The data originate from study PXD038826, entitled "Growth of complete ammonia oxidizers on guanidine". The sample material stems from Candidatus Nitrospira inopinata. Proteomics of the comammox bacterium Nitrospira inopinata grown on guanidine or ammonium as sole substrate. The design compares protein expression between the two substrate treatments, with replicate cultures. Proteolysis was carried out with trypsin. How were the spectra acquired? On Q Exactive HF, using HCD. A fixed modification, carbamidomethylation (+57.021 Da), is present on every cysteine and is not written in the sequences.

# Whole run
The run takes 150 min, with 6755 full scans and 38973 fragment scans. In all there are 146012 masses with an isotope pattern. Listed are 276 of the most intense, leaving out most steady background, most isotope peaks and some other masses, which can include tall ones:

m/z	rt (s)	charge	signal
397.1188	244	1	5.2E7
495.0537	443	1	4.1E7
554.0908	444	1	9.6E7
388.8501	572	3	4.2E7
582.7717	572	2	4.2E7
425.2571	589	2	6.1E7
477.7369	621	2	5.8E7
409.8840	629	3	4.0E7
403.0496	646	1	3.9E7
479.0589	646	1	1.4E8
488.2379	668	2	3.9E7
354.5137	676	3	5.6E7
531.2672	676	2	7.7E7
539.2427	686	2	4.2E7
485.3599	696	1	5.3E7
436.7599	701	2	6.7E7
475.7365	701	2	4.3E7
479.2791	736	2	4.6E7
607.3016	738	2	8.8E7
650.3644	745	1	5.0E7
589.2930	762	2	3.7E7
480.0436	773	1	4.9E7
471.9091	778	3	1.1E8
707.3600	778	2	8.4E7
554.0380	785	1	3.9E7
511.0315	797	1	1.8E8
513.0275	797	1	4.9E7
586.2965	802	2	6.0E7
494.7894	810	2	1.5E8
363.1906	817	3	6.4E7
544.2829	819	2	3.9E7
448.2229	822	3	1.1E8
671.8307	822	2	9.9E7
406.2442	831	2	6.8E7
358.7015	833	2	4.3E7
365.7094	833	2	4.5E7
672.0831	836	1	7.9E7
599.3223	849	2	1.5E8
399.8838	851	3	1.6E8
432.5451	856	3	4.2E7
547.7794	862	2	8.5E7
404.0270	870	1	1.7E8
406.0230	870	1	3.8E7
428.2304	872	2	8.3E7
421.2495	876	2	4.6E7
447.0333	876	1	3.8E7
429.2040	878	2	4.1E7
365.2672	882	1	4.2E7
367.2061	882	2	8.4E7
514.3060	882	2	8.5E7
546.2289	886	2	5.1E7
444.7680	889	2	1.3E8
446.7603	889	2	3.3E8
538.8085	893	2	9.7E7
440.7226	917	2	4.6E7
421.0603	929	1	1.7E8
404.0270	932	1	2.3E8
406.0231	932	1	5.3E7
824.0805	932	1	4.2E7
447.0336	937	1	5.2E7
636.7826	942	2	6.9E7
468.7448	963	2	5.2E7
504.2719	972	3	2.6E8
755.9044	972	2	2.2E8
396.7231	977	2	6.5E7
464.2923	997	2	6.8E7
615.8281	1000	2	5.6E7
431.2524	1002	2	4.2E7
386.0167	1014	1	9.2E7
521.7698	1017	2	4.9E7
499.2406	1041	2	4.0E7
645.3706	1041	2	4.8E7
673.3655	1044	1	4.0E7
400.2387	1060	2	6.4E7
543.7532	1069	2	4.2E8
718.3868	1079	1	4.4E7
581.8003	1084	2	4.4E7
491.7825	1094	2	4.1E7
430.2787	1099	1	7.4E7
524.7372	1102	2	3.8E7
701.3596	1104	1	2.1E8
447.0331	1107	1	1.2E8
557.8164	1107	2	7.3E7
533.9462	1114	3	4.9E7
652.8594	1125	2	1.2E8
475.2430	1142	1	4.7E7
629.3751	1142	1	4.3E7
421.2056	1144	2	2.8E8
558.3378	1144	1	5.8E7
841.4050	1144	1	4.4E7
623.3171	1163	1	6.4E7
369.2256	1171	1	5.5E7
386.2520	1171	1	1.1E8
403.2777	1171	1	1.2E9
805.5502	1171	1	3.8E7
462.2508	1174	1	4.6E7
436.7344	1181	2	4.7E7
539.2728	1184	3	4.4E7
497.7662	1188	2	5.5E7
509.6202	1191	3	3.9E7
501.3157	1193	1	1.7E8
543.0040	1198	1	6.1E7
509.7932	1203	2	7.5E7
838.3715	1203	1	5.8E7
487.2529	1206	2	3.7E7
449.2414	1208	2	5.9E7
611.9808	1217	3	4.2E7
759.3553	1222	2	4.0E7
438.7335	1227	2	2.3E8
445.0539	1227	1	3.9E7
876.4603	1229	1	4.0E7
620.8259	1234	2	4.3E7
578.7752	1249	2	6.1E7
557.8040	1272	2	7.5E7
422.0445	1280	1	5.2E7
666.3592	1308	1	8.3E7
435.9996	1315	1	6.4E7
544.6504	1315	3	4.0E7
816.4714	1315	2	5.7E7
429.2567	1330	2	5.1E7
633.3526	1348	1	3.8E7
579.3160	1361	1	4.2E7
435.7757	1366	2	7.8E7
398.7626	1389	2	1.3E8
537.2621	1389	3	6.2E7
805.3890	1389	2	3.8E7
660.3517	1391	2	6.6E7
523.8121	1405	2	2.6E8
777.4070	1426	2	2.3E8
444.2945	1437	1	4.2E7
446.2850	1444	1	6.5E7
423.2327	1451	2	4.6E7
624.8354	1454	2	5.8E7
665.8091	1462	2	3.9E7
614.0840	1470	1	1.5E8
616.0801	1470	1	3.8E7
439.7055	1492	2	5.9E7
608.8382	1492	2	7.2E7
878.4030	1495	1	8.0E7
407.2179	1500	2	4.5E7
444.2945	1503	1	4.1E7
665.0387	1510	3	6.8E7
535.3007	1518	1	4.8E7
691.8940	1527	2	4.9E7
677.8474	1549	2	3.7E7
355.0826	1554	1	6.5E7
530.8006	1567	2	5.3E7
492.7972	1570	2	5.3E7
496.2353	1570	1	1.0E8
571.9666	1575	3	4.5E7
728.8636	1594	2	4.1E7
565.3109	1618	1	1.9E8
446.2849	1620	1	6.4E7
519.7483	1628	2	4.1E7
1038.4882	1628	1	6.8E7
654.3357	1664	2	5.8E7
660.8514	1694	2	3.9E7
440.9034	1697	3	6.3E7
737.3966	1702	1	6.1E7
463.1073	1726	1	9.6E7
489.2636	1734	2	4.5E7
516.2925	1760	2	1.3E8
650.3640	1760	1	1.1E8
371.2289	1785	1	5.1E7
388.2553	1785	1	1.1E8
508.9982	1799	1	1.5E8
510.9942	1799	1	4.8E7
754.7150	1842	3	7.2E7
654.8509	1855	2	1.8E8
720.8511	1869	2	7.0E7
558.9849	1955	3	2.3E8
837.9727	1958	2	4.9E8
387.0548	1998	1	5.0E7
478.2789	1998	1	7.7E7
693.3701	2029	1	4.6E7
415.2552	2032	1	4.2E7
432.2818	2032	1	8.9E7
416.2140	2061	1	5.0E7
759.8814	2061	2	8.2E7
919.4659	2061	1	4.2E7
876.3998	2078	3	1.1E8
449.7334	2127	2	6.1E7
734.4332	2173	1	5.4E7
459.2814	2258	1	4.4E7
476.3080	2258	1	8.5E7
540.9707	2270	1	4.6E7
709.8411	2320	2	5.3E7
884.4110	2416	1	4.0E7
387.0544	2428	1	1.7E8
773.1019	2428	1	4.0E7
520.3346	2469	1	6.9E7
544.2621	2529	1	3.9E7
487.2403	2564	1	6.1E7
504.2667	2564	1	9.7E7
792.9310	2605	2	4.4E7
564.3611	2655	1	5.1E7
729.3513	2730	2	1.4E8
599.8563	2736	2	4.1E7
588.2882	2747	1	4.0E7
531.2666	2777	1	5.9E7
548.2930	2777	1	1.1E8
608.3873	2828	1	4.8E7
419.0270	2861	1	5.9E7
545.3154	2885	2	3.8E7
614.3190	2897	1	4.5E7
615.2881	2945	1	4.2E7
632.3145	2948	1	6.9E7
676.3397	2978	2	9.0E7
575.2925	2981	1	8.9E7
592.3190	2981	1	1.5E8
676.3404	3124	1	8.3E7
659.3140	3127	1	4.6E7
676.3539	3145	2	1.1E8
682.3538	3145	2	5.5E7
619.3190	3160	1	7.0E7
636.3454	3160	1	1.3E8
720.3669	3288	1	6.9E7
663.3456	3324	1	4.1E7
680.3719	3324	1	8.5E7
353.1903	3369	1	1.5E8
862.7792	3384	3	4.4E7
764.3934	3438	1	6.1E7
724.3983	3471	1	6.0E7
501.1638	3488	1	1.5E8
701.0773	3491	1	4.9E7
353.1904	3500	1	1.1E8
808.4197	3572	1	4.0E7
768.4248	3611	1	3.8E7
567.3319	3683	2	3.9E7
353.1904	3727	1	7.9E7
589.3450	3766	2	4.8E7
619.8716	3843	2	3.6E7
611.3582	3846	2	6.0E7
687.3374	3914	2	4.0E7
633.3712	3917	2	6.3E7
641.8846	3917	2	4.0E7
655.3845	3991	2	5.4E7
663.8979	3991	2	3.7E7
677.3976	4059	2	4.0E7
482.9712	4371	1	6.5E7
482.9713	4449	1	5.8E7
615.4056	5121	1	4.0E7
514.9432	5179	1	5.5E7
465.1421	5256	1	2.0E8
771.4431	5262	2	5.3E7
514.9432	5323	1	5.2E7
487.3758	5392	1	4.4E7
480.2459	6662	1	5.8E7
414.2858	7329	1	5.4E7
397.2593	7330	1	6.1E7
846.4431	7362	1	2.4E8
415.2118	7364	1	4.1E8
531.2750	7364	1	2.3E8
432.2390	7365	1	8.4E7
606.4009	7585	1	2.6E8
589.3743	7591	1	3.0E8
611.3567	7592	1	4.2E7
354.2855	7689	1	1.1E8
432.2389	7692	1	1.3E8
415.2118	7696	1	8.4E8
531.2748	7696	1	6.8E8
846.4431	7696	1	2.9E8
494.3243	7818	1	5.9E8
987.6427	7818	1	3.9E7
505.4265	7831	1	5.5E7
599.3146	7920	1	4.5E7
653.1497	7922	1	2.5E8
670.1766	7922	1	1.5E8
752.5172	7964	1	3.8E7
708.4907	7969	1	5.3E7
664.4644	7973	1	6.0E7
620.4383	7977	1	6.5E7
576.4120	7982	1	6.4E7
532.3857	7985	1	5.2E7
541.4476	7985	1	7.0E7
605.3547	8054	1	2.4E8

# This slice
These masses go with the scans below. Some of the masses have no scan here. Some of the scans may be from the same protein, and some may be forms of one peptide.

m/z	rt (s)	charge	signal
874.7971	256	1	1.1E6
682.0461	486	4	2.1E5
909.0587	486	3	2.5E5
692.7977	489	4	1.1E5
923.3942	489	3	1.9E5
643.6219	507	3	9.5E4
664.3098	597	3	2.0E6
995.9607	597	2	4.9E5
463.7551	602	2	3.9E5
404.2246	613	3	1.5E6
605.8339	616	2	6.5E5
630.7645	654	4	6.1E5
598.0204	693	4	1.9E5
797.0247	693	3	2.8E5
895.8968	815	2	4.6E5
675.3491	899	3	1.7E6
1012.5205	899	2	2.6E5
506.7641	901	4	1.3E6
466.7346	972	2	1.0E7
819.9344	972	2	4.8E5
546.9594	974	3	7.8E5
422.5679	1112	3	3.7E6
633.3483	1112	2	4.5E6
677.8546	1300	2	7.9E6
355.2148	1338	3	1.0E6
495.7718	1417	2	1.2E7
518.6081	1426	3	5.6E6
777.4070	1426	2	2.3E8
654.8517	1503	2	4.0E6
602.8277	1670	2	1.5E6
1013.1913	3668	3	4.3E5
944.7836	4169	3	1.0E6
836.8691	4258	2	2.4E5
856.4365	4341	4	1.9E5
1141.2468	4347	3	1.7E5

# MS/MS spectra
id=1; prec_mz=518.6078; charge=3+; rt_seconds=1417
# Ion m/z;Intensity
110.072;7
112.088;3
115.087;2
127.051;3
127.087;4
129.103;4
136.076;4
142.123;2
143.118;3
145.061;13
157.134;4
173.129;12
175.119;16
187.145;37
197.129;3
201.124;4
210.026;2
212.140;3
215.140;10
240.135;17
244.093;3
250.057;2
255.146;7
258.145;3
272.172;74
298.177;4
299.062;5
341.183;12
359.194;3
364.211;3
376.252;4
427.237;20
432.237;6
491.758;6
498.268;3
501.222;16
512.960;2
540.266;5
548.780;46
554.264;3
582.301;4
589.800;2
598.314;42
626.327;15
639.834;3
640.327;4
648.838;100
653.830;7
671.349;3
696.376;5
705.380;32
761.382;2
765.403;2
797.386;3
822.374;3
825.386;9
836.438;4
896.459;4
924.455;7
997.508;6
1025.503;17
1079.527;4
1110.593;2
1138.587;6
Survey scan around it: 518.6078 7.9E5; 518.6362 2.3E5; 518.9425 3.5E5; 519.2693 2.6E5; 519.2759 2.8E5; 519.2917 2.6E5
Possible sequences:
1. (carb)-TLTVNEARPQEPR (90%)
Protein: Putative RNA-binding protein RbpA (rbpA, A0A0S4KYE4, Candidatus Nitrospira)
Peak identities: immonium R-NH3 (112.088); b1 (145.061); internal-TV-CO (173.129); y1 (175.119); internal-LT-CO (187.145); internal-LT-H2O (197.129); internal-TV (201.124); internal-LT (215.140); b2-H2O (240.135); internal-NE (244.093); y2-NH3 (255.146); b2 (258.145); y2 (272.172); b3-H2O (341.183); b3 (359.194); y7^2 (427.237); y8^2 (491.758); y9-NH3^2 (540.266); y9^2 (548.780); y10-NH3^2 (589.800); y10^2 (598.314); y5 (626.327); y11-H2O^2 (639.834); y11-NH3^2 (640.327); y11^2 (648.838); y12-H2O^2 (696.376); y12^2 (705.380); y6-NH3 (765.403); y7-NH3 (836.438); y9-NH3 (1079.527)

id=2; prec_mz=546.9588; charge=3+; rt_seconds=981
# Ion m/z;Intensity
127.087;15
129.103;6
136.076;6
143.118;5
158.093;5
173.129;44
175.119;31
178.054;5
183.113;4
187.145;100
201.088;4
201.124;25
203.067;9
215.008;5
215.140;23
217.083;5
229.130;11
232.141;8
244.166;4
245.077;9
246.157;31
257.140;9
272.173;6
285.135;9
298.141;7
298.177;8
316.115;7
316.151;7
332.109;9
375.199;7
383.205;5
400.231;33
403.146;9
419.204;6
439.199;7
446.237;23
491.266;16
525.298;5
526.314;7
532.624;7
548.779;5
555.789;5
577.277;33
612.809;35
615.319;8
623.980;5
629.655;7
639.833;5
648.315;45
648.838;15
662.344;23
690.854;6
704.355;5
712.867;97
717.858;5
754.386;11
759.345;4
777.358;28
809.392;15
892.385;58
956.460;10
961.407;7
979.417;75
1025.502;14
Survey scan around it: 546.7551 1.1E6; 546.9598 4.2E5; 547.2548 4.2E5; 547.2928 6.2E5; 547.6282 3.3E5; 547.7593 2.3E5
Possible sequences:
1. TLTVNEARPQEPRQ (99%)
Protein: Putative RNA-binding protein RbpA (rbpA, A0A0S4KYE4, Candidatus Nitrospira)
Peak identities: a2 (187.145); b2 (215.140); b3-H2O (298.177); y3-NH3 (383.205); y3 (400.231); y8^2 (491.266); y10^2 (612.809); y11^2 (662.344); y12-NH3^2 (704.355); y12^2 (712.867); y6 (754.386)

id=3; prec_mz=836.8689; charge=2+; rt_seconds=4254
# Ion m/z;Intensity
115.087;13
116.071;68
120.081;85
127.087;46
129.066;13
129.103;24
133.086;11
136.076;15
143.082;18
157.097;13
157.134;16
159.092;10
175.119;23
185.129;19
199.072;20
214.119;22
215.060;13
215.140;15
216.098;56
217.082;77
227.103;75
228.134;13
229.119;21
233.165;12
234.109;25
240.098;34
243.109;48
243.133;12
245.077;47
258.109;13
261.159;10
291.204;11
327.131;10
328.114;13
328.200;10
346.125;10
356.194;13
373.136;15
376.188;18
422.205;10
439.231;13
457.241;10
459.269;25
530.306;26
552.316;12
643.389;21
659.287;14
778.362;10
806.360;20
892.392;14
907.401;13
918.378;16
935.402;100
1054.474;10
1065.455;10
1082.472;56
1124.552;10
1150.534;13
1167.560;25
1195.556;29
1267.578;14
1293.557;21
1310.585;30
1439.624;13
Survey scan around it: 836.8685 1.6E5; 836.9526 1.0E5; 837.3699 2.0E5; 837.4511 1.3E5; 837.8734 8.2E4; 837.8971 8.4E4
Possible sequences:
1. (carb)-GWRDTFEFLDEQS (75%)
Protein: NADH-quinone oxidoreductase subunit C (nuoC, A0A0S4KUL7, Candidatus Nitrospira), if the peptide is right
Peak identities: immonium F (120.081); immonium W (159.092); y2-H2O (216.098); y2-NH3 (217.082); y2 (234.109); y3-NH3 (346.125); internal-DEQ (373.136); internal-FLD (376.188); b5 (659.287); a6 (778.362); b6 (806.360); a7 (907.401); b7-NH3 (918.378); b7 (935.402); a8 (1054.474); b8 (1082.472); a9 (1167.560); b9 (1195.556); b10-NH3 (1293.557); b10 (1310.585); b11 (1439.624)

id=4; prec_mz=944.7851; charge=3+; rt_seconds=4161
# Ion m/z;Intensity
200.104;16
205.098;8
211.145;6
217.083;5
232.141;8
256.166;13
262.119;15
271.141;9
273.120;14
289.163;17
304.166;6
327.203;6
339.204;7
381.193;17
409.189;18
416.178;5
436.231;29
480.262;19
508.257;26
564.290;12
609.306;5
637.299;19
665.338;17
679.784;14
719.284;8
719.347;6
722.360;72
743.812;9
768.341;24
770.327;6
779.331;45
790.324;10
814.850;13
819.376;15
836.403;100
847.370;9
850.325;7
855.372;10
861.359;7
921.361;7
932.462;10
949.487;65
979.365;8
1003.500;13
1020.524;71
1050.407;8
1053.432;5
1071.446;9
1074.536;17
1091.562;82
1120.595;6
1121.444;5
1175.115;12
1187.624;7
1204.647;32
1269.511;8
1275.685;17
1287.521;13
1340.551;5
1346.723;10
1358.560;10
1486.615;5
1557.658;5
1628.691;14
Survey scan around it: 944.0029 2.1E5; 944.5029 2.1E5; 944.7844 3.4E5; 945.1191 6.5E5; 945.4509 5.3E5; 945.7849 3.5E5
Possible sequences:
1. GFGFVEMSSESEAQAAIAALNGTQFGGR (99%)
Protein: Putative RNA-binding protein RbpA (rbpA, A0A0S4KYE4, Candidatus Nitrospira)
Peak identities: internal-AQ (200.104); b2 (205.098); internal-SE (217.083); y2 (232.141); internal-AAI (256.166); b3 (262.119); internal-AQA (271.141); internal-NGT (273.120); y3 (289.163); internal-GFV (304.166); internal-AAIA (327.203); a4 (381.193); b4 (409.189); internal-SEAQ (416.178); y4 (436.231); a5 (480.262); b5 (508.257); y5 (564.290); a6 (609.306); b6 (637.299); y6 (665.338); y7 (722.360); b7 (768.341); y8-NH3 (819.376); y8 (836.403); b8 (855.372); y9-NH3 (932.462); y9 (949.487); y10-NH3 (1003.500); y10 (1020.524); b10-H2O (1053.432); b10 (1071.446); y11-NH3 (1074.536); y11 (1091.562); y12-NH3 (1187.624); y12 (1204.647); b12-H2O (1269.511); y13 (1275.685); b12 (1287.521); b13-H2O (1340.551); y14 (1346.723); b13 (1358.560); b14 (1486.615); b15 (1557.658); b16 (1628.691)

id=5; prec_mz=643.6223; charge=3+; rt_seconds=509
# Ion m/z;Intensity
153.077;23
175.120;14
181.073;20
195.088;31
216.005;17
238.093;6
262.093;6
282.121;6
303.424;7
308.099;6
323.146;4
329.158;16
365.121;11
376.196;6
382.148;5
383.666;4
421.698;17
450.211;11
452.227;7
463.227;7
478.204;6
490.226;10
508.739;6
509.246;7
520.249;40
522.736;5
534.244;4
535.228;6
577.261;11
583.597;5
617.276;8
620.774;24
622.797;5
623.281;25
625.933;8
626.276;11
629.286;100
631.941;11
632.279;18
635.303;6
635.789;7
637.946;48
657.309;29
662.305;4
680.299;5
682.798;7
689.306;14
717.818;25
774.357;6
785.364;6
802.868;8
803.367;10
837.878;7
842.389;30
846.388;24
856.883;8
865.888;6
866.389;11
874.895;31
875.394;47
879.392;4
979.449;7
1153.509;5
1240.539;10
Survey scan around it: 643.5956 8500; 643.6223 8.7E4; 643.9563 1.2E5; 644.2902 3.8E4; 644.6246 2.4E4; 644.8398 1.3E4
Possible sequences:
1. (carb)-HGSGLGHSSSHGQHGSGSGR (90%)
Protein: Hornerin (HRNR, Q86YZ3, Homo sapiens), a common contaminant
Peak identities: a1 (153.077); y1 (175.120); b1 (181.073); internal-GH (195.088); b2 (238.093); internal-GHS (282.121); internal-HGQ (323.146); y7^2 (329.158); y4 (376.196); b4 (382.148); y9^2 (421.698); y5 (463.227); y10^2 (490.226); y6 (520.249); b6-H2O (534.244); b11-H2O^2 (535.228); y12^2 (577.261); y19^3 (583.597); y13^2 (620.774); precursor-NH3^3 (637.946); y7 (657.309); y14-H2O^2 (680.299); b7 (689.306); y15^2 (717.818); y16^2 (774.357); y8 (785.364); y17^2 (802.868); y17^2+i (803.367); y18-NH3^2 (837.878); y9 (842.389); y18^2 (846.388); y19-H2O^2 (865.888); y19-NH3^2 (866.389); y19^2 (874.895); y19^2+i (875.394); y10 (979.449); y12 (1153.509); y13 (1240.539)

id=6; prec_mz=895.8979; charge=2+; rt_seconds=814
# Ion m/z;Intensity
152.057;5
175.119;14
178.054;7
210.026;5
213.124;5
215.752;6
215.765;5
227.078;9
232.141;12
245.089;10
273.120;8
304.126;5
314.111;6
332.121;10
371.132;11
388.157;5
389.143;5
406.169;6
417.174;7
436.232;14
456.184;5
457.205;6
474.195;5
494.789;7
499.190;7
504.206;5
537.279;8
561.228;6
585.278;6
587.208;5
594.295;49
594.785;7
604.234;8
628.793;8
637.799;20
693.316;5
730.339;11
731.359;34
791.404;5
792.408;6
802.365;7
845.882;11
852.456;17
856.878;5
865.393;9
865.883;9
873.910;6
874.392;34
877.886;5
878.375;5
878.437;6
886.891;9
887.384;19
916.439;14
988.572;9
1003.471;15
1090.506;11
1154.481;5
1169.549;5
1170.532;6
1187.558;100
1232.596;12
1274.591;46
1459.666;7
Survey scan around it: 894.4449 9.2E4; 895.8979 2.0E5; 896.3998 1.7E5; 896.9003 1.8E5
Possible sequences:
1. (carb)-GSGSGQSPSSGQHGTGFGR (80%)
Protein: Hornerin (HRNR, Q86YZ3, Homo sapiens), a common contaminant, if the peptide is right
Peak identities: y1 (175.119); b3-H2O (227.078); y2 (232.141); b3 (245.089); internal-SGQ (273.120); a4 (304.126); b4-H2O (314.111); b4 (332.121); b5-H2O (371.132); b5 (389.143); y4 (436.232); internal-PSSGQ (457.205); b6-H2O (499.190); y5 (537.279); y12-H2O^2 (585.278); b7-NH3 (587.208); y6 (594.295); b7 (604.234); y13-H2O^2 (628.793); y13^2 (637.799); y14-NH3^2 (693.316); y15^2 (730.339); y7 (731.359); y17^2 (802.365); y18^2 (845.882); precursor-H2O^2 (886.891); precursor-NH3^2 (887.384); y9 (916.439); y10 (1003.471); y11 (1090.506); y12-H2O (1169.549); y12-NH3 (1170.532); y12 (1187.558); y13 (1274.591); y15 (1459.666)

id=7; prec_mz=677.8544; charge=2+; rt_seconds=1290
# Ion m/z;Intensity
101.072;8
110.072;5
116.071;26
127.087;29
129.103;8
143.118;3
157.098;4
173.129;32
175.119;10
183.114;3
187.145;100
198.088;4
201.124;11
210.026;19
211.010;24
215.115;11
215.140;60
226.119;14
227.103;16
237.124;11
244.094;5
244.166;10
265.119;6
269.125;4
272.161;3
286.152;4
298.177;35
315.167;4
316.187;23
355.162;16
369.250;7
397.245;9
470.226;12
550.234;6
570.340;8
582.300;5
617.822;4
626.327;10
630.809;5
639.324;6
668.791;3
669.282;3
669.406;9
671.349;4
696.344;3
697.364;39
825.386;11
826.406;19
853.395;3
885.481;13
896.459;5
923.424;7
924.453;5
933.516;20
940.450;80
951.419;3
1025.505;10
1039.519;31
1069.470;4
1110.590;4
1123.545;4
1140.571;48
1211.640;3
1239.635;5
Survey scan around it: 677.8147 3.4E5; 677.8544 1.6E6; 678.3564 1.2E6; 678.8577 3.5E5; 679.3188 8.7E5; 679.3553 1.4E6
Against scan 2, the neutral mass is about 284.16 Da lighter. The peaks in common include scan 2's b2. Moved by the same mass: that scan's y3 to 116.071 (y1 here), y6 to 470.226 (y4 here).
Possible sequences:
1. TLTVNEARPQEP (99%)
Protein: Putative RNA-binding protein RbpA (rbpA, A0A0S4KYE4, Candidatus Nitrospira)
Peak identities: immonium Q (101.072); y1 (116.071); internal-TV-CO (173.129); internal-TV-H2O (183.114); a2 (187.145); internal-TV (201.124); b2 (215.140); internal-PQ (226.119); y2-H2O (227.103); internal-NE (244.094); b3-H2O (298.177); internal-TVN (315.167); b3 (316.187); y3-H2O (355.162); b4-H2O (397.245); y4 (470.226); y5 (626.327); y6 (697.364); y7 (826.406); b8 (885.481); y8-NH3 (923.424); y8 (940.450); y9 (1039.519); b10 (1110.590); y10-NH3 (1123.545); y10 (1140.571); a11 (1211.640); b11 (1239.635)

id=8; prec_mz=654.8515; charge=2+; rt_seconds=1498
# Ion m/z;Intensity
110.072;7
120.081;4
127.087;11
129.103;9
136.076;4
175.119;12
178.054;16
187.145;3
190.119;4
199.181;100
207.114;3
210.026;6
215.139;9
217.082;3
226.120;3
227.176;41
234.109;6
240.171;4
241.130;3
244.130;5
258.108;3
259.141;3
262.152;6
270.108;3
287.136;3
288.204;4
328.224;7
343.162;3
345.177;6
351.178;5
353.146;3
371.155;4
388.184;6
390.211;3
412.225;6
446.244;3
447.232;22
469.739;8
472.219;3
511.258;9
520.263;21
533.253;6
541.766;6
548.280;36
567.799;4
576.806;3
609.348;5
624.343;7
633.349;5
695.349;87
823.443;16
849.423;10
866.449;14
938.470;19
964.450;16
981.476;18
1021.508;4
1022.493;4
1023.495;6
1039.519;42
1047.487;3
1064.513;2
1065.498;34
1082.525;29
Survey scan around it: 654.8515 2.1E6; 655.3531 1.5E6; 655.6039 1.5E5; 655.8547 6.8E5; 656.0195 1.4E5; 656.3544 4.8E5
Possible sequences:
1. IITDK(carb)FTGQSR (85%)
Protein: Putative RNA-binding protein RbpA (rbpA, A0A0S4KYE4, Candidatus Nitrospira)
Peak identities: immonium F (120.081); y1 (175.119); internal-IT-CO (187.145); a2 (199.181); internal-IT (215.139); internal-TD (217.082); b2 (227.176); internal-DK(carb)-CO (259.141); y2 (262.152); internal-DK(carb) (287.136); b3 (328.224); internal-TDK(carb) (388.184); y3 (390.211); y4 (447.232); y9-NH3^2 (533.253); y9^2 (541.766); y5 (548.280); b10^2 (567.799); y6 (695.349); y7-NH3 (849.423); y7 (866.449); y8-NH3 (964.450); y8 (981.476); y9-H2O (1064.513); y9-NH3 (1065.498); y9 (1082.525)

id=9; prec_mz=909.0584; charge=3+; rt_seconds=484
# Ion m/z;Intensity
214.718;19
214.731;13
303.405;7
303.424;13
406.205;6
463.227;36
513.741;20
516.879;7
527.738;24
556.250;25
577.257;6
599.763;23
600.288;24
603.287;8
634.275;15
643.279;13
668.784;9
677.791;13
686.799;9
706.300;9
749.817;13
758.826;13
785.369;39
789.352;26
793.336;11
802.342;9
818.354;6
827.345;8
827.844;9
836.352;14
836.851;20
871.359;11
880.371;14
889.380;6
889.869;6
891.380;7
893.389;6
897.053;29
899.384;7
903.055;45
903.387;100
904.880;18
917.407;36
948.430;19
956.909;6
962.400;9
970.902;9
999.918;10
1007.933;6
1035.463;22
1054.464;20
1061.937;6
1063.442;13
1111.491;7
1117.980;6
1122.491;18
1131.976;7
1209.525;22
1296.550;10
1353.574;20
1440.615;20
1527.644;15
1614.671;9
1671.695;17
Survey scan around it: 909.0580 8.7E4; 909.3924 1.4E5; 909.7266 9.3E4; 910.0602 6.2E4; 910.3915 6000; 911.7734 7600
Possible sequences:
1. SGQSSRGEQHGSSSGSSSSYGQHGSGSR (99%)
Protein: Hornerin (HRNR, Q86YZ3, Homo sapiens), a common contaminant
Peak identities: y4 (406.205); y5 (463.227); b10^2 (527.738); b11^2 (556.250); b12^2 (599.763); y6 (600.288); b6 (603.287); b13-H2O^2 (634.275); b13^2 (643.279); y14-NH3^2 (668.784); b14-H2O^2 (677.791); b14^2 (686.799); b15-H2O^2 (706.300); b16-H2O^2 (749.817); b16^2 (758.826); y8 (785.369); b8 (789.352); b17-H2O^2 (793.336); b17^2 (802.342); y25^3 (818.354); y18-H2O^2 (827.345); y18-NH3^2 (827.844); y18^2 (836.352); b18-H2O^2 (836.851); b19-H2O^2 (880.371); b19^2 (889.380); b9-H2O (899.384); precursor-H2O^3 (903.055); precursor-NH3^3 (903.387); y19^2 (904.880); b9 (917.407); y9 (948.430); b20-NH3^2 (962.400); b20^2 (970.902); y10 (1035.463); b10 (1054.464); y22^2 (1061.937); b22^2 (1063.442); b11 (1111.491); y11 (1122.491); b23^2 (1131.976); y12 (1209.525); y13 (1296.550); y14 (1353.574); y15 (1440.615); y16 (1527.644); y17 (1614.671); y18 (1671.695)

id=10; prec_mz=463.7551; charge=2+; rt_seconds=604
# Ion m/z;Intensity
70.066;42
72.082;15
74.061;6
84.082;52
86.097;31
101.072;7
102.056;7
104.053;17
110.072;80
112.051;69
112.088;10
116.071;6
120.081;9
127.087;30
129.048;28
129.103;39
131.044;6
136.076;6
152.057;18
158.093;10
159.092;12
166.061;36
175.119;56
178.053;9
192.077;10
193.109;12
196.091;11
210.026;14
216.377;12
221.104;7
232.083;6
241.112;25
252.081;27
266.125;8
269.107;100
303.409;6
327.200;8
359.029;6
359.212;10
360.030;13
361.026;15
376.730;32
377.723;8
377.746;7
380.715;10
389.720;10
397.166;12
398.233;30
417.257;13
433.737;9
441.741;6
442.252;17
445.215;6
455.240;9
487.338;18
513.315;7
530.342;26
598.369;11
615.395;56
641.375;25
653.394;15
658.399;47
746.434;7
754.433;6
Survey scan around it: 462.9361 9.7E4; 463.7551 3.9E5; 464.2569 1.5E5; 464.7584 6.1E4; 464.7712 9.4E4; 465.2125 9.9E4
Possible sequences:
1. MHQLAK(carb)R (90%)
Protein: NADH-quinone oxidoreductase subunit C (nuoC, A0A0S4KUL7, Candidatus Nitrospira)
Peak identities: immonium L/I (86.097); immonium Q (101.072); immonium M (104.053); immonium H (110.072); immonium R-NH3 (112.088); y1-NH3 (158.093); y1 (175.119); a2 (241.112); b2 (269.107); y6-NH3^2 (389.720); b3 (397.166); y6^2 (398.233); y3 (417.257); precursor-NH3^2 (455.240); y4-NH3 (513.315); y4 (530.342); y5-NH3 (641.375); y5 (658.399)

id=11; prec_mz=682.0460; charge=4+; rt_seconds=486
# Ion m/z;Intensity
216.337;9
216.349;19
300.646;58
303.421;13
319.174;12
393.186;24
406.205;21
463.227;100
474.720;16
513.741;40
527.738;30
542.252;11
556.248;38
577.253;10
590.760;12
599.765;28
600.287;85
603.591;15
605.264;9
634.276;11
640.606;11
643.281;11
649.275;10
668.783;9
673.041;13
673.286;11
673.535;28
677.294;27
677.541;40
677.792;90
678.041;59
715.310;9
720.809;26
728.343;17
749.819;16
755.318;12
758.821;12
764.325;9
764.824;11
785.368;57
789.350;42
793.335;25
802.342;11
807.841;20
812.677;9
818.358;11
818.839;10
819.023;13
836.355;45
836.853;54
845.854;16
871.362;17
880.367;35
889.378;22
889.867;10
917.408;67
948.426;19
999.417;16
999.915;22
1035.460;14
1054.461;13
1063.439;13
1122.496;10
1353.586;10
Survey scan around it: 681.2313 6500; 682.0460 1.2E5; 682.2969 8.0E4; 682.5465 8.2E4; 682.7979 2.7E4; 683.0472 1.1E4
The same neutral mass as scan 9, at another charge and at about the same time. Recurring here: that scan's y6, y8, y9, y10, y11, y14, y18^2 and y25^3.
Possible sequences:
1. SGQSSRGEQHGSSSGSSSSYGQHGSGSR (99%)
Protein: Hornerin (HRNR, Q86YZ3, Homo sapiens), a common contaminant
Peak identities: y6^2 (300.646); y3 (319.174); y8^2 (393.186); y4 (406.205); y5 (463.227); y9^2 (474.720); b10^2 (527.738); b11^2 (556.248); b12-H2O^2 (590.760); b12^2 (599.765); y6 (600.287); y19^3 (603.591); y12^2 (605.264); b13-H2O^2 (634.276); b13^2 (643.281); y14-NH3^2 (668.783); y14^2 (677.294); precursor-H2O^4 (677.541); precursor-NH3^4 (677.792); precursor-NH3^4+i (678.041); b15^2 (715.310); y15^2 (720.809); y7 (728.343); b16-H2O^2 (749.819); y16-H2O^2 (755.318); b16^2 (758.821); y16^2 (764.325); y16^2+i (764.824); y8 (785.368); b8 (789.350); b17-H2O^2 (793.335); b17^2 (802.342); y17^2 (807.841); y25^3 (818.358); y18^2 (836.355); b18-H2O^2 (836.853); b18^2 (845.854); b19-H2O^2 (880.367); b19^2 (889.378); b9 (917.408); y9 (948.426); b21^2 (999.417); b21^2+i (999.915); y10 (1035.460); b10 (1054.461); b22^2 (1063.439); y11 (1122.496); y14 (1353.586)

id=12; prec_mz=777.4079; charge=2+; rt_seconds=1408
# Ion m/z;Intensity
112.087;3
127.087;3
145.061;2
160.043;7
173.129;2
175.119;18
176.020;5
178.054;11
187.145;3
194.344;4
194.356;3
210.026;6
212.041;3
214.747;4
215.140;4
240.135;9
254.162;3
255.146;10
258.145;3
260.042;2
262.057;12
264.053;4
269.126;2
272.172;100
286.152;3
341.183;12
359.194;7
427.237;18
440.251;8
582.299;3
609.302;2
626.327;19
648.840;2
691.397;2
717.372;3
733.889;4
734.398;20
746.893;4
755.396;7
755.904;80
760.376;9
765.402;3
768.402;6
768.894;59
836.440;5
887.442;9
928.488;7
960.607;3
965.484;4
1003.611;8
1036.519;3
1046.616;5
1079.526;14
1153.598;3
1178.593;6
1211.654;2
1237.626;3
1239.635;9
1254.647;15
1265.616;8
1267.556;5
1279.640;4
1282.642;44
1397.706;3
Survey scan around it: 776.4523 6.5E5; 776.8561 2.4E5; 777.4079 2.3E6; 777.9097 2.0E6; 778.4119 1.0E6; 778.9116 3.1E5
Same neutral mass as scan 1, in a different charge state and at about the same time. The peaks in common include that scan's b1, b2, b3, y1, y2, y5, y7^2 and y11^2.
Possible sequences:
1. (carb)-TLTVNEARPQEPR (90%)
Protein: Putative RNA-binding protein RbpA (rbpA, A0A0S4KYE4, Candidatus Nitrospira)
Peak identities: immonium R-NH3 (112.087); b1 (145.061); y1 (175.119); internal-LT-CO (187.145); internal-LT (215.140); b2-H2O (240.135); y2-H2O (254.162); y2-NH3 (255.146); b2 (258.145); y2 (272.172); b3-H2O (341.183); b3 (359.194); y7^2 (427.237); b4-H2O (440.251); y5-NH3 (609.302); y5 (626.327); y11^2 (648.840); y6-NH3 (765.402); precursor-H2O^2 (768.402); precursor-NH3^2 (768.894); y7-NH3 (836.440); b8 (928.488); y8-NH3 (965.484); y9-NH3 (1079.526); b10 (1153.598); y10-NH3 (1178.593); a11 (1254.647); b11-NH3 (1265.616); y11-NH3 (1279.640); b11 (1282.642)

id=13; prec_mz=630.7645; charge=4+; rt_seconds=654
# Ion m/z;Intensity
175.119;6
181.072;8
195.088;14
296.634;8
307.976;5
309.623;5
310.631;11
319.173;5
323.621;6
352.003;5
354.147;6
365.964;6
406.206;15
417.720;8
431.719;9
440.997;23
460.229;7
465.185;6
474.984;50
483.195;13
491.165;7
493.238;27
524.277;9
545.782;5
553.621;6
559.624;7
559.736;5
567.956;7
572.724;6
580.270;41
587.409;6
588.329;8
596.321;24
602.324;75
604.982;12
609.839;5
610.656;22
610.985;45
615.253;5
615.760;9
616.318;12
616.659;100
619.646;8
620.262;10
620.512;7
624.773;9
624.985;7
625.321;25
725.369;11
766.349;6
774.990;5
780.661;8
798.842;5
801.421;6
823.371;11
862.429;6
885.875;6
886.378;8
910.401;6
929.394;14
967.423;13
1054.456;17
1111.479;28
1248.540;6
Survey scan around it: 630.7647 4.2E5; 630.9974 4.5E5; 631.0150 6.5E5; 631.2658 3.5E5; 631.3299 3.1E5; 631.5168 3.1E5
Possible sequences: not identified

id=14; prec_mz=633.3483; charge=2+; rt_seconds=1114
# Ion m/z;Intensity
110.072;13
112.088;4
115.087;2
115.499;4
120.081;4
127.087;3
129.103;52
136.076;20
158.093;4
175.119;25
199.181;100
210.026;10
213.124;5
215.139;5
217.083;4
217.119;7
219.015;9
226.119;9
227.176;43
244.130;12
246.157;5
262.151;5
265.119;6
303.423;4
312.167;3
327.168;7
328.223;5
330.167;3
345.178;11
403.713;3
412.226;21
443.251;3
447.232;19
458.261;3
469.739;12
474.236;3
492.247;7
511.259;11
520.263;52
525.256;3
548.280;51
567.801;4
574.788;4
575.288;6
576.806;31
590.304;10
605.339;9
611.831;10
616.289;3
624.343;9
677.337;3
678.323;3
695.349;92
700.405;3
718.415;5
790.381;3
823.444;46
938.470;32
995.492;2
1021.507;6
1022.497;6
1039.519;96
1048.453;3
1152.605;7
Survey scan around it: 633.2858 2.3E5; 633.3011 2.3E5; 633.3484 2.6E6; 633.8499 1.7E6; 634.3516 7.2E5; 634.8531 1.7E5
Relative to scan 8, this peptide measures about 43.01 Da lighter. Recurring here: scan 8's b2, b3, y1, y2, y4, y5 and y6. Moved by the same mass, divided by the ion's charge: that scan's y7 to 823.444, y8 to 938.470, y9 to 1039.519, y9^2 to 520.263.
Possible sequences:
1. IITDKFTGQSR (99%)
Protein: Putative RNA-binding protein RbpA (rbpA, A0A0S4KYE4, Candidatus Nitrospira)
Peak identities: immonium R-NH3 (112.088); immonium F (120.081); y1-NH3 (158.093); y1 (175.119); a2 (199.181); internal-IT (215.139); internal-TD (217.083); b2 (227.176); internal-DK (244.130); y2 (262.151); internal-TDK-H2O (327.168); b3 (328.223); internal-ITD (330.167); internal-TDK (345.178); y7-NH3^2 (403.713); y7^2 (412.226); b4 (443.251); y4 (447.232); internal-ITDK (458.261); y8^2 (469.739); internal-TDKF (492.247); y9-H2O^2 (511.259); y9^2 (520.263); y5 (548.280); y10-H2O^2 (567.801); y10^2 (576.806); precursor-H2O^2 (624.343); y6-H2O (677.337); y6-NH3 (678.323); y6 (695.349); b6-H2O (700.405); b6 (718.415); y7 (823.444); y8 (938.470); y9-H2O (1021.507); y9-NH3 (1022.497); y9 (1039.519); y10 (1152.605)

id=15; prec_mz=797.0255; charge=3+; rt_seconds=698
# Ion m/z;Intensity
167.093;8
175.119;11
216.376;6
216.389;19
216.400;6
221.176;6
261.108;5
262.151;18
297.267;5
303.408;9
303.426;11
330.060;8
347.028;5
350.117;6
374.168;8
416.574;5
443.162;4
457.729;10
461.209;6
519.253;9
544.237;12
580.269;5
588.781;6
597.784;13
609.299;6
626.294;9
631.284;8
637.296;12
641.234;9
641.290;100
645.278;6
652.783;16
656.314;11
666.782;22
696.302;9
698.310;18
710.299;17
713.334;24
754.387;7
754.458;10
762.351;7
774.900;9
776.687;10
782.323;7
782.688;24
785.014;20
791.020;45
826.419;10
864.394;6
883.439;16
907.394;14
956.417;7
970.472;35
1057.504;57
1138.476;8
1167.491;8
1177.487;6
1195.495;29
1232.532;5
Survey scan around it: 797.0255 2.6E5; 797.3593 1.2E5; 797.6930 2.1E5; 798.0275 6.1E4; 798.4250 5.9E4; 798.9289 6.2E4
Possible sequences:
1. (carb)-SSSRGPYESGSGHSSGLGHQESR (85%)
Protein: Hornerin (HRNR, Q86YZ3, Homo sapiens), a common contaminant
Peak identities: y1 (175.119); y2 (262.151); y3-NH3 (374.168); b4 (461.209); y4 (519.253); y11-H2O^2 (588.781); y11^2 (597.784); y12^2 (626.294); y5 (656.314); b13^2 (666.782); y6-NH3 (696.302); b14^2 (710.299); y6 (713.334); b16^2 (782.323); precursor-H2O^3 (791.020); y7 (826.419); y8 (883.439); b8 (907.394); y19-NH3^2 (956.417); y9 (970.472); y10 (1057.504); b11 (1138.476); b12-H2O (1177.487); b12 (1195.495)

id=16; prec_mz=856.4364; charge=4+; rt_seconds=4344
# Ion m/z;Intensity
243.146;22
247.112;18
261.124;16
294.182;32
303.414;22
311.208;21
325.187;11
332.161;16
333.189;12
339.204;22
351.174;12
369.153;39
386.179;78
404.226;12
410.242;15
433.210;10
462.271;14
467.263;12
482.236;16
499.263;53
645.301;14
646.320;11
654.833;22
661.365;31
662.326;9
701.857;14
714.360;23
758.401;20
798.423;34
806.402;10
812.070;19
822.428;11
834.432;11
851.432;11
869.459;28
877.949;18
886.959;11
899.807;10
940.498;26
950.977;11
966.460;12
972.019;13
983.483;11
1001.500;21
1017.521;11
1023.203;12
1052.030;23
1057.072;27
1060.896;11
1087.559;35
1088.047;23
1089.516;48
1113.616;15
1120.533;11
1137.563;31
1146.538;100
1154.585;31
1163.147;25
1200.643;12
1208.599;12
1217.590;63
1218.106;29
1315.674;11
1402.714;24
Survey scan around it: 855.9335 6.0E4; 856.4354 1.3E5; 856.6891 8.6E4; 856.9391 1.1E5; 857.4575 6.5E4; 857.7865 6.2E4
Possible sequences: not identified

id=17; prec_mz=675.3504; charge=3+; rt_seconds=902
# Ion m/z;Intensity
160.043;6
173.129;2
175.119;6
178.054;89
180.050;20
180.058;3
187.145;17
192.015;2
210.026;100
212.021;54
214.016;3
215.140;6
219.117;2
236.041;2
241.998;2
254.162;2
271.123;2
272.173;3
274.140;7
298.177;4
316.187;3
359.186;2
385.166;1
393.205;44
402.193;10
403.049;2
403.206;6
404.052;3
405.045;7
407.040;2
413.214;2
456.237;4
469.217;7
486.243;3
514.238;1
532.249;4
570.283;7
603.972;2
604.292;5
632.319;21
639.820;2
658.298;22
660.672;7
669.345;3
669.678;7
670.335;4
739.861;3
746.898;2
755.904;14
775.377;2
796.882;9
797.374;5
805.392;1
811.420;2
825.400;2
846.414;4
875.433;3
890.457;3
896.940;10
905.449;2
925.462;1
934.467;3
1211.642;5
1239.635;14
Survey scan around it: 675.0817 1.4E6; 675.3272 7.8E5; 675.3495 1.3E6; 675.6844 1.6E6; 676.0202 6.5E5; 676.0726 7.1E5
Compared with scan 2, the neutral mass is about 385.17 Da heavier. The peaks in common include that scan's b2. Moved by the same mass, divided by the ion's charge: scan 2's y10^2 to 805.392 (y15^2 here), y12^2 to 905.449 (y17^2 here).
Possible sequences:
1. TLTVNEARPQEPRQ(deam)GGGGR (99%)
Protein: Putative RNA-binding protein RbpA (rbpA, A0A0S4KYE4, Candidatus Nitrospira)
Peak identities: y1 (175.119); a2 (187.145); b2 (215.140); b3-H2O (298.177); b3 (316.187); y8^2 (393.205); y5 (403.206); y6 (532.249); y11^2 (570.283); y17^3 (603.972); y12-NH3^2 (639.820); precursor-H2O^3 (669.345); precursor-NH3^3 (669.678); y14-NH3^2 (739.861); b13^2 (746.898); y15-NH3^2 (796.882); y15^2 (805.392); b14^2 (811.420); y16-NH3^2 (846.414); y17^2 (905.449); b18^2 (925.462); a11 (1211.642); b11 (1239.635)

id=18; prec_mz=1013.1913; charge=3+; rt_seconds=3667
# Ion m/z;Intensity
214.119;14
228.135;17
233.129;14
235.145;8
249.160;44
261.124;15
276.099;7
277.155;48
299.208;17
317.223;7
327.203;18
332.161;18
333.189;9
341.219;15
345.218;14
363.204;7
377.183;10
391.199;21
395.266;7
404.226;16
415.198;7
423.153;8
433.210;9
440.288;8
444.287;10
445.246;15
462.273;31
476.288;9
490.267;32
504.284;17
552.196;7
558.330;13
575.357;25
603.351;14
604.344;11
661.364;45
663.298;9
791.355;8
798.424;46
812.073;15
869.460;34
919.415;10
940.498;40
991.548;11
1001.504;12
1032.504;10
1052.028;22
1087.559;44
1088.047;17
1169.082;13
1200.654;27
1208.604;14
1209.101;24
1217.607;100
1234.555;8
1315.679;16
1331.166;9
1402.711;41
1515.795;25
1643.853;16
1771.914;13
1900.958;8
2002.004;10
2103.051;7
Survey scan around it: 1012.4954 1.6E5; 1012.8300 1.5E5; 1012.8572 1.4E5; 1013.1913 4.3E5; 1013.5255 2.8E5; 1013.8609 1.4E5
Possible sequences:
1. IYVGGLPYATTEQQLSDLFAAHGTVASAR at M+1 (99%)
Protein: Putative RNA-binding protein RbpA (rbpA, A0A0S4KYE4, Candidatus Nitrospira)
Peak identities: internal-VGG (214.119); internal-GGL (228.135); internal-PY-CO (233.129); a2 (249.160); internal-PY (261.124); b2 (277.155); internal-VGGL (327.203); internal-PYA (332.161); y3 (333.189); internal-YVGG (377.183); y8-NH3^2 (391.199); y4 (404.226); internal-PYAT (433.210); internal-LPYA (445.246); a5 (462.273); b5 (490.267); a6 (575.357); b6 (603.351); y6 (604.344); y7 (661.364); internal-PYATTE (663.298); y8 (798.424); y9 (869.460); y10 (940.498); y19^2 (1001.504); y20^2 (1052.028); y11 (1087.559); y22^2 (1169.082); y12 (1200.654); b23-NH3^2 (1208.604); y23-NH3^2 (1209.101); y23^2 (1217.607); y13 (1315.679); y26^2 (1331.166); y14 (1402.711); y15 (1515.795); y16 (1643.853); y17 (1771.914); y18 (1900.958); y19 (2002.004); y20 (2103.051)

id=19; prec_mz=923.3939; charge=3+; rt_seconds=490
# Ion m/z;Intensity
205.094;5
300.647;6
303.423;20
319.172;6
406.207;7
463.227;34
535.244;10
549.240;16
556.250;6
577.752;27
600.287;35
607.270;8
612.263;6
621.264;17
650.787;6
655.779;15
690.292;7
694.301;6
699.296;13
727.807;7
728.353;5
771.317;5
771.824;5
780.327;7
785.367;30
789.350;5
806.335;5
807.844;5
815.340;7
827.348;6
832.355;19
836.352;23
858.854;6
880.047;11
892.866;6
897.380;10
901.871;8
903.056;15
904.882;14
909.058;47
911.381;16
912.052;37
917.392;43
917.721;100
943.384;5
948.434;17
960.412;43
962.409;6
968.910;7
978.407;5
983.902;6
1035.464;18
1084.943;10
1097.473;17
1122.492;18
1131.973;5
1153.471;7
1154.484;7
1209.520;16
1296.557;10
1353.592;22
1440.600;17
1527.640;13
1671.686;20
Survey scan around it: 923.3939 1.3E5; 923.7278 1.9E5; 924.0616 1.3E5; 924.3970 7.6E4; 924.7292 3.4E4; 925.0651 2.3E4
Against scan 11, this peptide measures about 43.00 Da heavier. Recurring here: scan 11's y7, y8, y9, y10, y11, y14, y17^2 and y18^2. Shifted by that mass, divided by the ion's charge: that scan's b8 to 832.355, b9 to 960.412, b10 to 1097.473, b10^2 to 549.240, b11^2 to 577.752.
Possible sequences:
1. (carb)-SGQSSRGEQHGSSSGSSSSYGQHGSGSR (85%)
Protein: Hornerin (HRNR, Q86YZ3, Homo sapiens), a common contaminant
Peak identities: y6^2 (300.647); y3 (319.172); y4 (406.207); y5 (463.227); b10^2 (549.240); b11^2 (577.752); y6 (600.287); b12-H2O^2 (612.263); b12^2 (621.264); b13-H2O^2 (655.779); b14-H2O^2 (699.296); b15-H2O^2 (727.807); y7 (728.353); b16-H2O^2 (771.317); b16-NH3^2 (771.824); b16^2 (780.327); y8 (785.367); y17^2 (807.844); b8-NH3 (815.340); y18-H2O^2 (827.348); b8 (832.355); y18^2 (836.352); b18-NH3^2 (858.854); y27^3 (880.047); b19-H2O^2 (901.871); y19^2 (904.882); precursor-H2O^3 (917.392); precursor-NH3^3 (917.721); b9-NH3 (943.384); y9 (948.434); b9 (960.412); y20^2 (968.910); b20-NH3^2 (983.902); y10 (1035.464); b22^2 (1084.943); b10 (1097.473); y11 (1122.492); b23^2 (1153.471); b11 (1154.484); y12 (1209.520); y13 (1296.557); y14 (1353.592); y15 (1440.600); y16 (1527.640); y18 (1671.686)

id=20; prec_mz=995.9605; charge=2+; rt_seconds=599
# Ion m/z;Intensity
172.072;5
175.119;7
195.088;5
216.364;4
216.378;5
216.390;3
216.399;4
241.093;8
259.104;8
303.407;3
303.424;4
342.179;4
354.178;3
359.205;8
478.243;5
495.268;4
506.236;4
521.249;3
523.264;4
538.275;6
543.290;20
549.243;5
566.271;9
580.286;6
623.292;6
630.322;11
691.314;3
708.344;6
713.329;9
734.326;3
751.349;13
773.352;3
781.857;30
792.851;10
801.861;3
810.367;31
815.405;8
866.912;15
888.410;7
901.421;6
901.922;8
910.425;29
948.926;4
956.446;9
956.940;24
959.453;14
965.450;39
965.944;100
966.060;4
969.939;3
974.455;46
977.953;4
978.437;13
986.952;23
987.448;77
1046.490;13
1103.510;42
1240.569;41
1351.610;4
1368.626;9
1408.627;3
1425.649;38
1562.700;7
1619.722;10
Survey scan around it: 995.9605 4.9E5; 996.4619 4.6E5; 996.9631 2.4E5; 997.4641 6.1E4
Possible sequences:
1. (carb)-QSLGHGQHGSGSGQSPSPSR (85%)
Protein: Hornerin (HRNR, Q86YZ3, Homo sapiens), a common contaminant
Peak identities: b1 (172.072); y1 (175.119); internal-GH (195.088); b2-H2O (241.093); b2 (259.104); y3-NH3 (342.179); b3-H2O (354.178); y3 (359.205); a5 (538.275); y5 (543.290); b5-NH3 (549.243); b5 (566.271); b6 (623.292); y6 (630.322); y15^2 (713.329); b7-NH3 (734.326); b7 (751.349); b16^2 (773.352); y16^2 (781.857); y17-NH3^2 (801.861); y17^2 (810.367); y8 (815.405); y18^2 (866.912); b8 (888.410); y19-H2O^2 (901.421); y19-NH3^2 (901.922); y19^2 (910.425); y10 (959.453); precursor-H2O^2 (986.952); precursor-NH3^2 (987.448); y11 (1046.490); y12 (1103.510); y13 (1240.569); y14-NH3 (1351.610); y14 (1368.626); y15-NH3 (1408.627); y15 (1425.649); y16 (1562.700); y17 (1619.722)

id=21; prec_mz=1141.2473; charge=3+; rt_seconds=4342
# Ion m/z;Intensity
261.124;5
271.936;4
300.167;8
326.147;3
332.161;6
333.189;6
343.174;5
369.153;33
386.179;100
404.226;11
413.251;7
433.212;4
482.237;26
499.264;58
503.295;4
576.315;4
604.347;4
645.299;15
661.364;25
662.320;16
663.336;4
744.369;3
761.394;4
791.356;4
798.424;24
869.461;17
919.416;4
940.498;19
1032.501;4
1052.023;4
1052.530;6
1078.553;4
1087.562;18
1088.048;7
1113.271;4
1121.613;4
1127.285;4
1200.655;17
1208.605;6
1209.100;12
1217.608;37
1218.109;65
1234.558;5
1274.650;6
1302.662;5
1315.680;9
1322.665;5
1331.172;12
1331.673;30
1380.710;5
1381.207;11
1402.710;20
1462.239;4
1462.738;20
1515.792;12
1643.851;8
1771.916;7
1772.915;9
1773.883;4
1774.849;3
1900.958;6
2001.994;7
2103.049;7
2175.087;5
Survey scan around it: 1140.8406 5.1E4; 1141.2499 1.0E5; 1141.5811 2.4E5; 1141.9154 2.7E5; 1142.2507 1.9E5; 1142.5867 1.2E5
Possible sequences: unassigned

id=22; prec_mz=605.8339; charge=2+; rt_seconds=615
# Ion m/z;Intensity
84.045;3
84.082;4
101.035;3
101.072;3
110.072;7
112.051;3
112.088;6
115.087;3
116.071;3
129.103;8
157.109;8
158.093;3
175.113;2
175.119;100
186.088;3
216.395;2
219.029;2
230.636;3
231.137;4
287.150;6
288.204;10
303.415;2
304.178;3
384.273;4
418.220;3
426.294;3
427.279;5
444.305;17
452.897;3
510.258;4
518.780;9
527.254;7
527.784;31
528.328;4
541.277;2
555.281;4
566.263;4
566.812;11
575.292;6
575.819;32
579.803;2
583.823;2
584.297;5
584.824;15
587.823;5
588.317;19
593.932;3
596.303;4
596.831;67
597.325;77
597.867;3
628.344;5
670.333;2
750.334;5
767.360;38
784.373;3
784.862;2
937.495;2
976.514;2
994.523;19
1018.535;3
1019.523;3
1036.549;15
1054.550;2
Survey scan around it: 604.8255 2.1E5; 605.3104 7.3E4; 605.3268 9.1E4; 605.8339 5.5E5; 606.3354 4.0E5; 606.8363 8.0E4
Possible sequences:
1. FRNHPDLRR (95%)
Protein: NADH-quinone oxidoreductase subunit C (nuoC, A0A0S4KUL7, Candidatus Nitrospira)
Peak identities: immonium H (110.072); immonium R-NH3 (112.088); y1-H2O (157.109); y1-NH3 (158.093); y1 (175.119); b2-NH3 (287.150); b2 (304.178); b3 (418.220); y3-H2O (426.294); y3-NH3 (427.279); y3 (444.305); b8^2 (518.780); b4 (555.281); precursor-H2O^2 (596.831); precursor-NH3^2 (597.325); b6-NH3 (750.334); b6 (767.360); b8-H2O (1018.535); b8-NH3 (1019.523); b8 (1036.549)

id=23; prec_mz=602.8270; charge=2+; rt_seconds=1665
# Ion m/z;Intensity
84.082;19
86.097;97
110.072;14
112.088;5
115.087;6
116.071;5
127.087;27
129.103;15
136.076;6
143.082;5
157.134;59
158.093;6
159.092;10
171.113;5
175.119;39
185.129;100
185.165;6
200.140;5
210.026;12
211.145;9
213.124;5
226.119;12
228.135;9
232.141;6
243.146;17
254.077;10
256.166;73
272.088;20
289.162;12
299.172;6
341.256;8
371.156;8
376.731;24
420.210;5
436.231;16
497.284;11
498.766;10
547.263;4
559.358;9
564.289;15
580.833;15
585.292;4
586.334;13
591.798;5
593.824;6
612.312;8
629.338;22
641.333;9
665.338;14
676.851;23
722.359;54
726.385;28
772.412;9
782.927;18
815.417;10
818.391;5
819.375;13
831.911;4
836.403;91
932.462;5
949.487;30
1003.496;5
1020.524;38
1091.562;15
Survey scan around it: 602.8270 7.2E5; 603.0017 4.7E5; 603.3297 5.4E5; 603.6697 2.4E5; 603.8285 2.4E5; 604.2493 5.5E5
Relative to scan 4, this peptide measures about 1627.69 Da lighter. The peaks in common include scan 4's y4, y5, y6, y7, y8, y9, y10 and y11.
Possible sequences:
1. IAALNGTQFGGR (99%)
Protein: Putative RNA-binding protein RbpA (rbpA, A0A0S4KYE4, Candidatus Nitrospira)
Peak identities: immonium L/I (86.097); immonium R-NH3 (112.088); internal-AA-CO (115.087); internal-AA (143.082); a2 (157.134); y1-NH3 (158.093); y1 (175.119); b2 (185.129); internal-LN-CO (200.140); internal-LN (228.135); y2 (232.141); b3 (256.166); y3 (289.162); internal-ALN (299.172); y4 (436.231); y5-NH3 (547.263); y5 (564.289); precursor-H2O^2 (593.824); y6 (665.338); y7 (722.359); y8-H2O (818.391); y8-NH3 (819.375); y8 (836.403); y9-NH3 (932.462); y9 (949.487); y10-NH3 (1003.496); y10 (1020.524); y11 (1091.562)

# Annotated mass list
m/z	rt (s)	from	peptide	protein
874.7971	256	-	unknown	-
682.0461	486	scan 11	SGQSSRGEQHGSSSGSSSSYGQHGSGSR	HRNR of Homo sapiens, a contaminant
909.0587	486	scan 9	SGQSSRGEQHGSSSGSSSSYGQHGSGSR	HRNR of Homo sapiens, a contaminant
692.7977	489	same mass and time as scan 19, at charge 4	(carb)-SGQSSRGEQHGSSSGSSSSYGQHGSGSR	HRNR of Homo sapiens, a contaminant
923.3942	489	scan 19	(carb)-SGQSSRGEQHGSSSGSSSSYGQHGSGSR	HRNR of Homo sapiens, a contaminant
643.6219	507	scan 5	(carb)-HGSGLGHSSSHGQHGSGSGR	HRNR of Homo sapiens, a contaminant
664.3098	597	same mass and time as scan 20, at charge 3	(carb)-QSLGHGQHGSGSGQSPSPSR	HRNR of Homo sapiens, a contaminant
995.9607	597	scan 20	(carb)-QSLGHGQHGSGSGQSPSPSR	HRNR of Homo sapiens, a contaminant
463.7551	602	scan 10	MHQLAK(carb)R	nuoC
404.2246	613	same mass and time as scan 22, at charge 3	FRNHPDLRR	nuoC
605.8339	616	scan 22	FRNHPDLRR	nuoC
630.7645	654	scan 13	unknown	-
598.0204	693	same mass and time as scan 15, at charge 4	(carb)-SSSRGPYESGSGHSSGLGHQESR	HRNR of Homo sapiens, a contaminant
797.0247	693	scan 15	(carb)-SSSRGPYESGSGHSSGLGHQESR	HRNR of Homo sapiens, a contaminant
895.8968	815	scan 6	(carb)-GSGSGQSPSSGQHGTGFGR (uncertain)	HRNR of Homo sapiens, a contaminant, if the peptide is right
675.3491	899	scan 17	TLTVNEARPQEPRQ(deam)GGGGR	rbpA
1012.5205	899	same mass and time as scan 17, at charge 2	TLTVNEARPQEPRQ(deam)GGGGR	rbpA
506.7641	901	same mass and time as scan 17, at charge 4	TLTVNEARPQEPRQ(deam)GGGGR	rbpA
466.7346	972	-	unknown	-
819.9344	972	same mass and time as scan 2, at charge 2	TLTVNEARPQEPRQ	rbpA
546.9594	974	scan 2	TLTVNEARPQEPRQ	rbpA
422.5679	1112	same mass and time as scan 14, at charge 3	IITDKFTGQSR	rbpA
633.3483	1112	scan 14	IITDKFTGQSR	rbpA
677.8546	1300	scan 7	TLTVNEARPQEP	rbpA
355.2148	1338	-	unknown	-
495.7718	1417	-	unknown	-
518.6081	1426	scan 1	(carb)-TLTVNEARPQEPR	rbpA
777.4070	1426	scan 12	(carb)-TLTVNEARPQEPR	rbpA
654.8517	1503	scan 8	IITDK(carb)FTGQSR	rbpA
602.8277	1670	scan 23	IAALNGTQFGGR	rbpA
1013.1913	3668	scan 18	IYVGGLPYATTEQQLSDLFAAHGTVASAR at M+1	rbpA
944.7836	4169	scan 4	GFGFVEMSSESEAQAAIAALNGTQFGGR	rbpA
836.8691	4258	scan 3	(carb)-GWRDTFEFLDEQS (uncertain)	nuoC, if the peptide is right
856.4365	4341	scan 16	unknown	-
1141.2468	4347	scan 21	unknown	-

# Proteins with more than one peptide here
- Scans 1, 2, 4, 7, 8, 12, 14, 17, 18 and 23: 8 peptides of Putative RNA-binding protein RbpA (rbpA, A0A0S4KYE4, Candidatus Nitrospira). These scans cover residues 5-91 of its 100 residues.
- Scans 5, 9, 11, 15, 19 and 20: 4 peptides of Hornerin (HRNR, Q86YZ3, Homo sapiens), a common contaminant. These scans cover residues 568-590, 992-1011, 1248-1267 and 1904-1931 of its 2850 residues. Scan 6 may belong here too.
- Scans 10 and 22: 2 peptides of NADH-quinone oxidoreductase subunit C (nuoC, A0A0S4KUL7, Candidatus Nitrospira). These scans cover residues 1-7 and 121-129 of its 164 residues. Scan 3 may belong here too.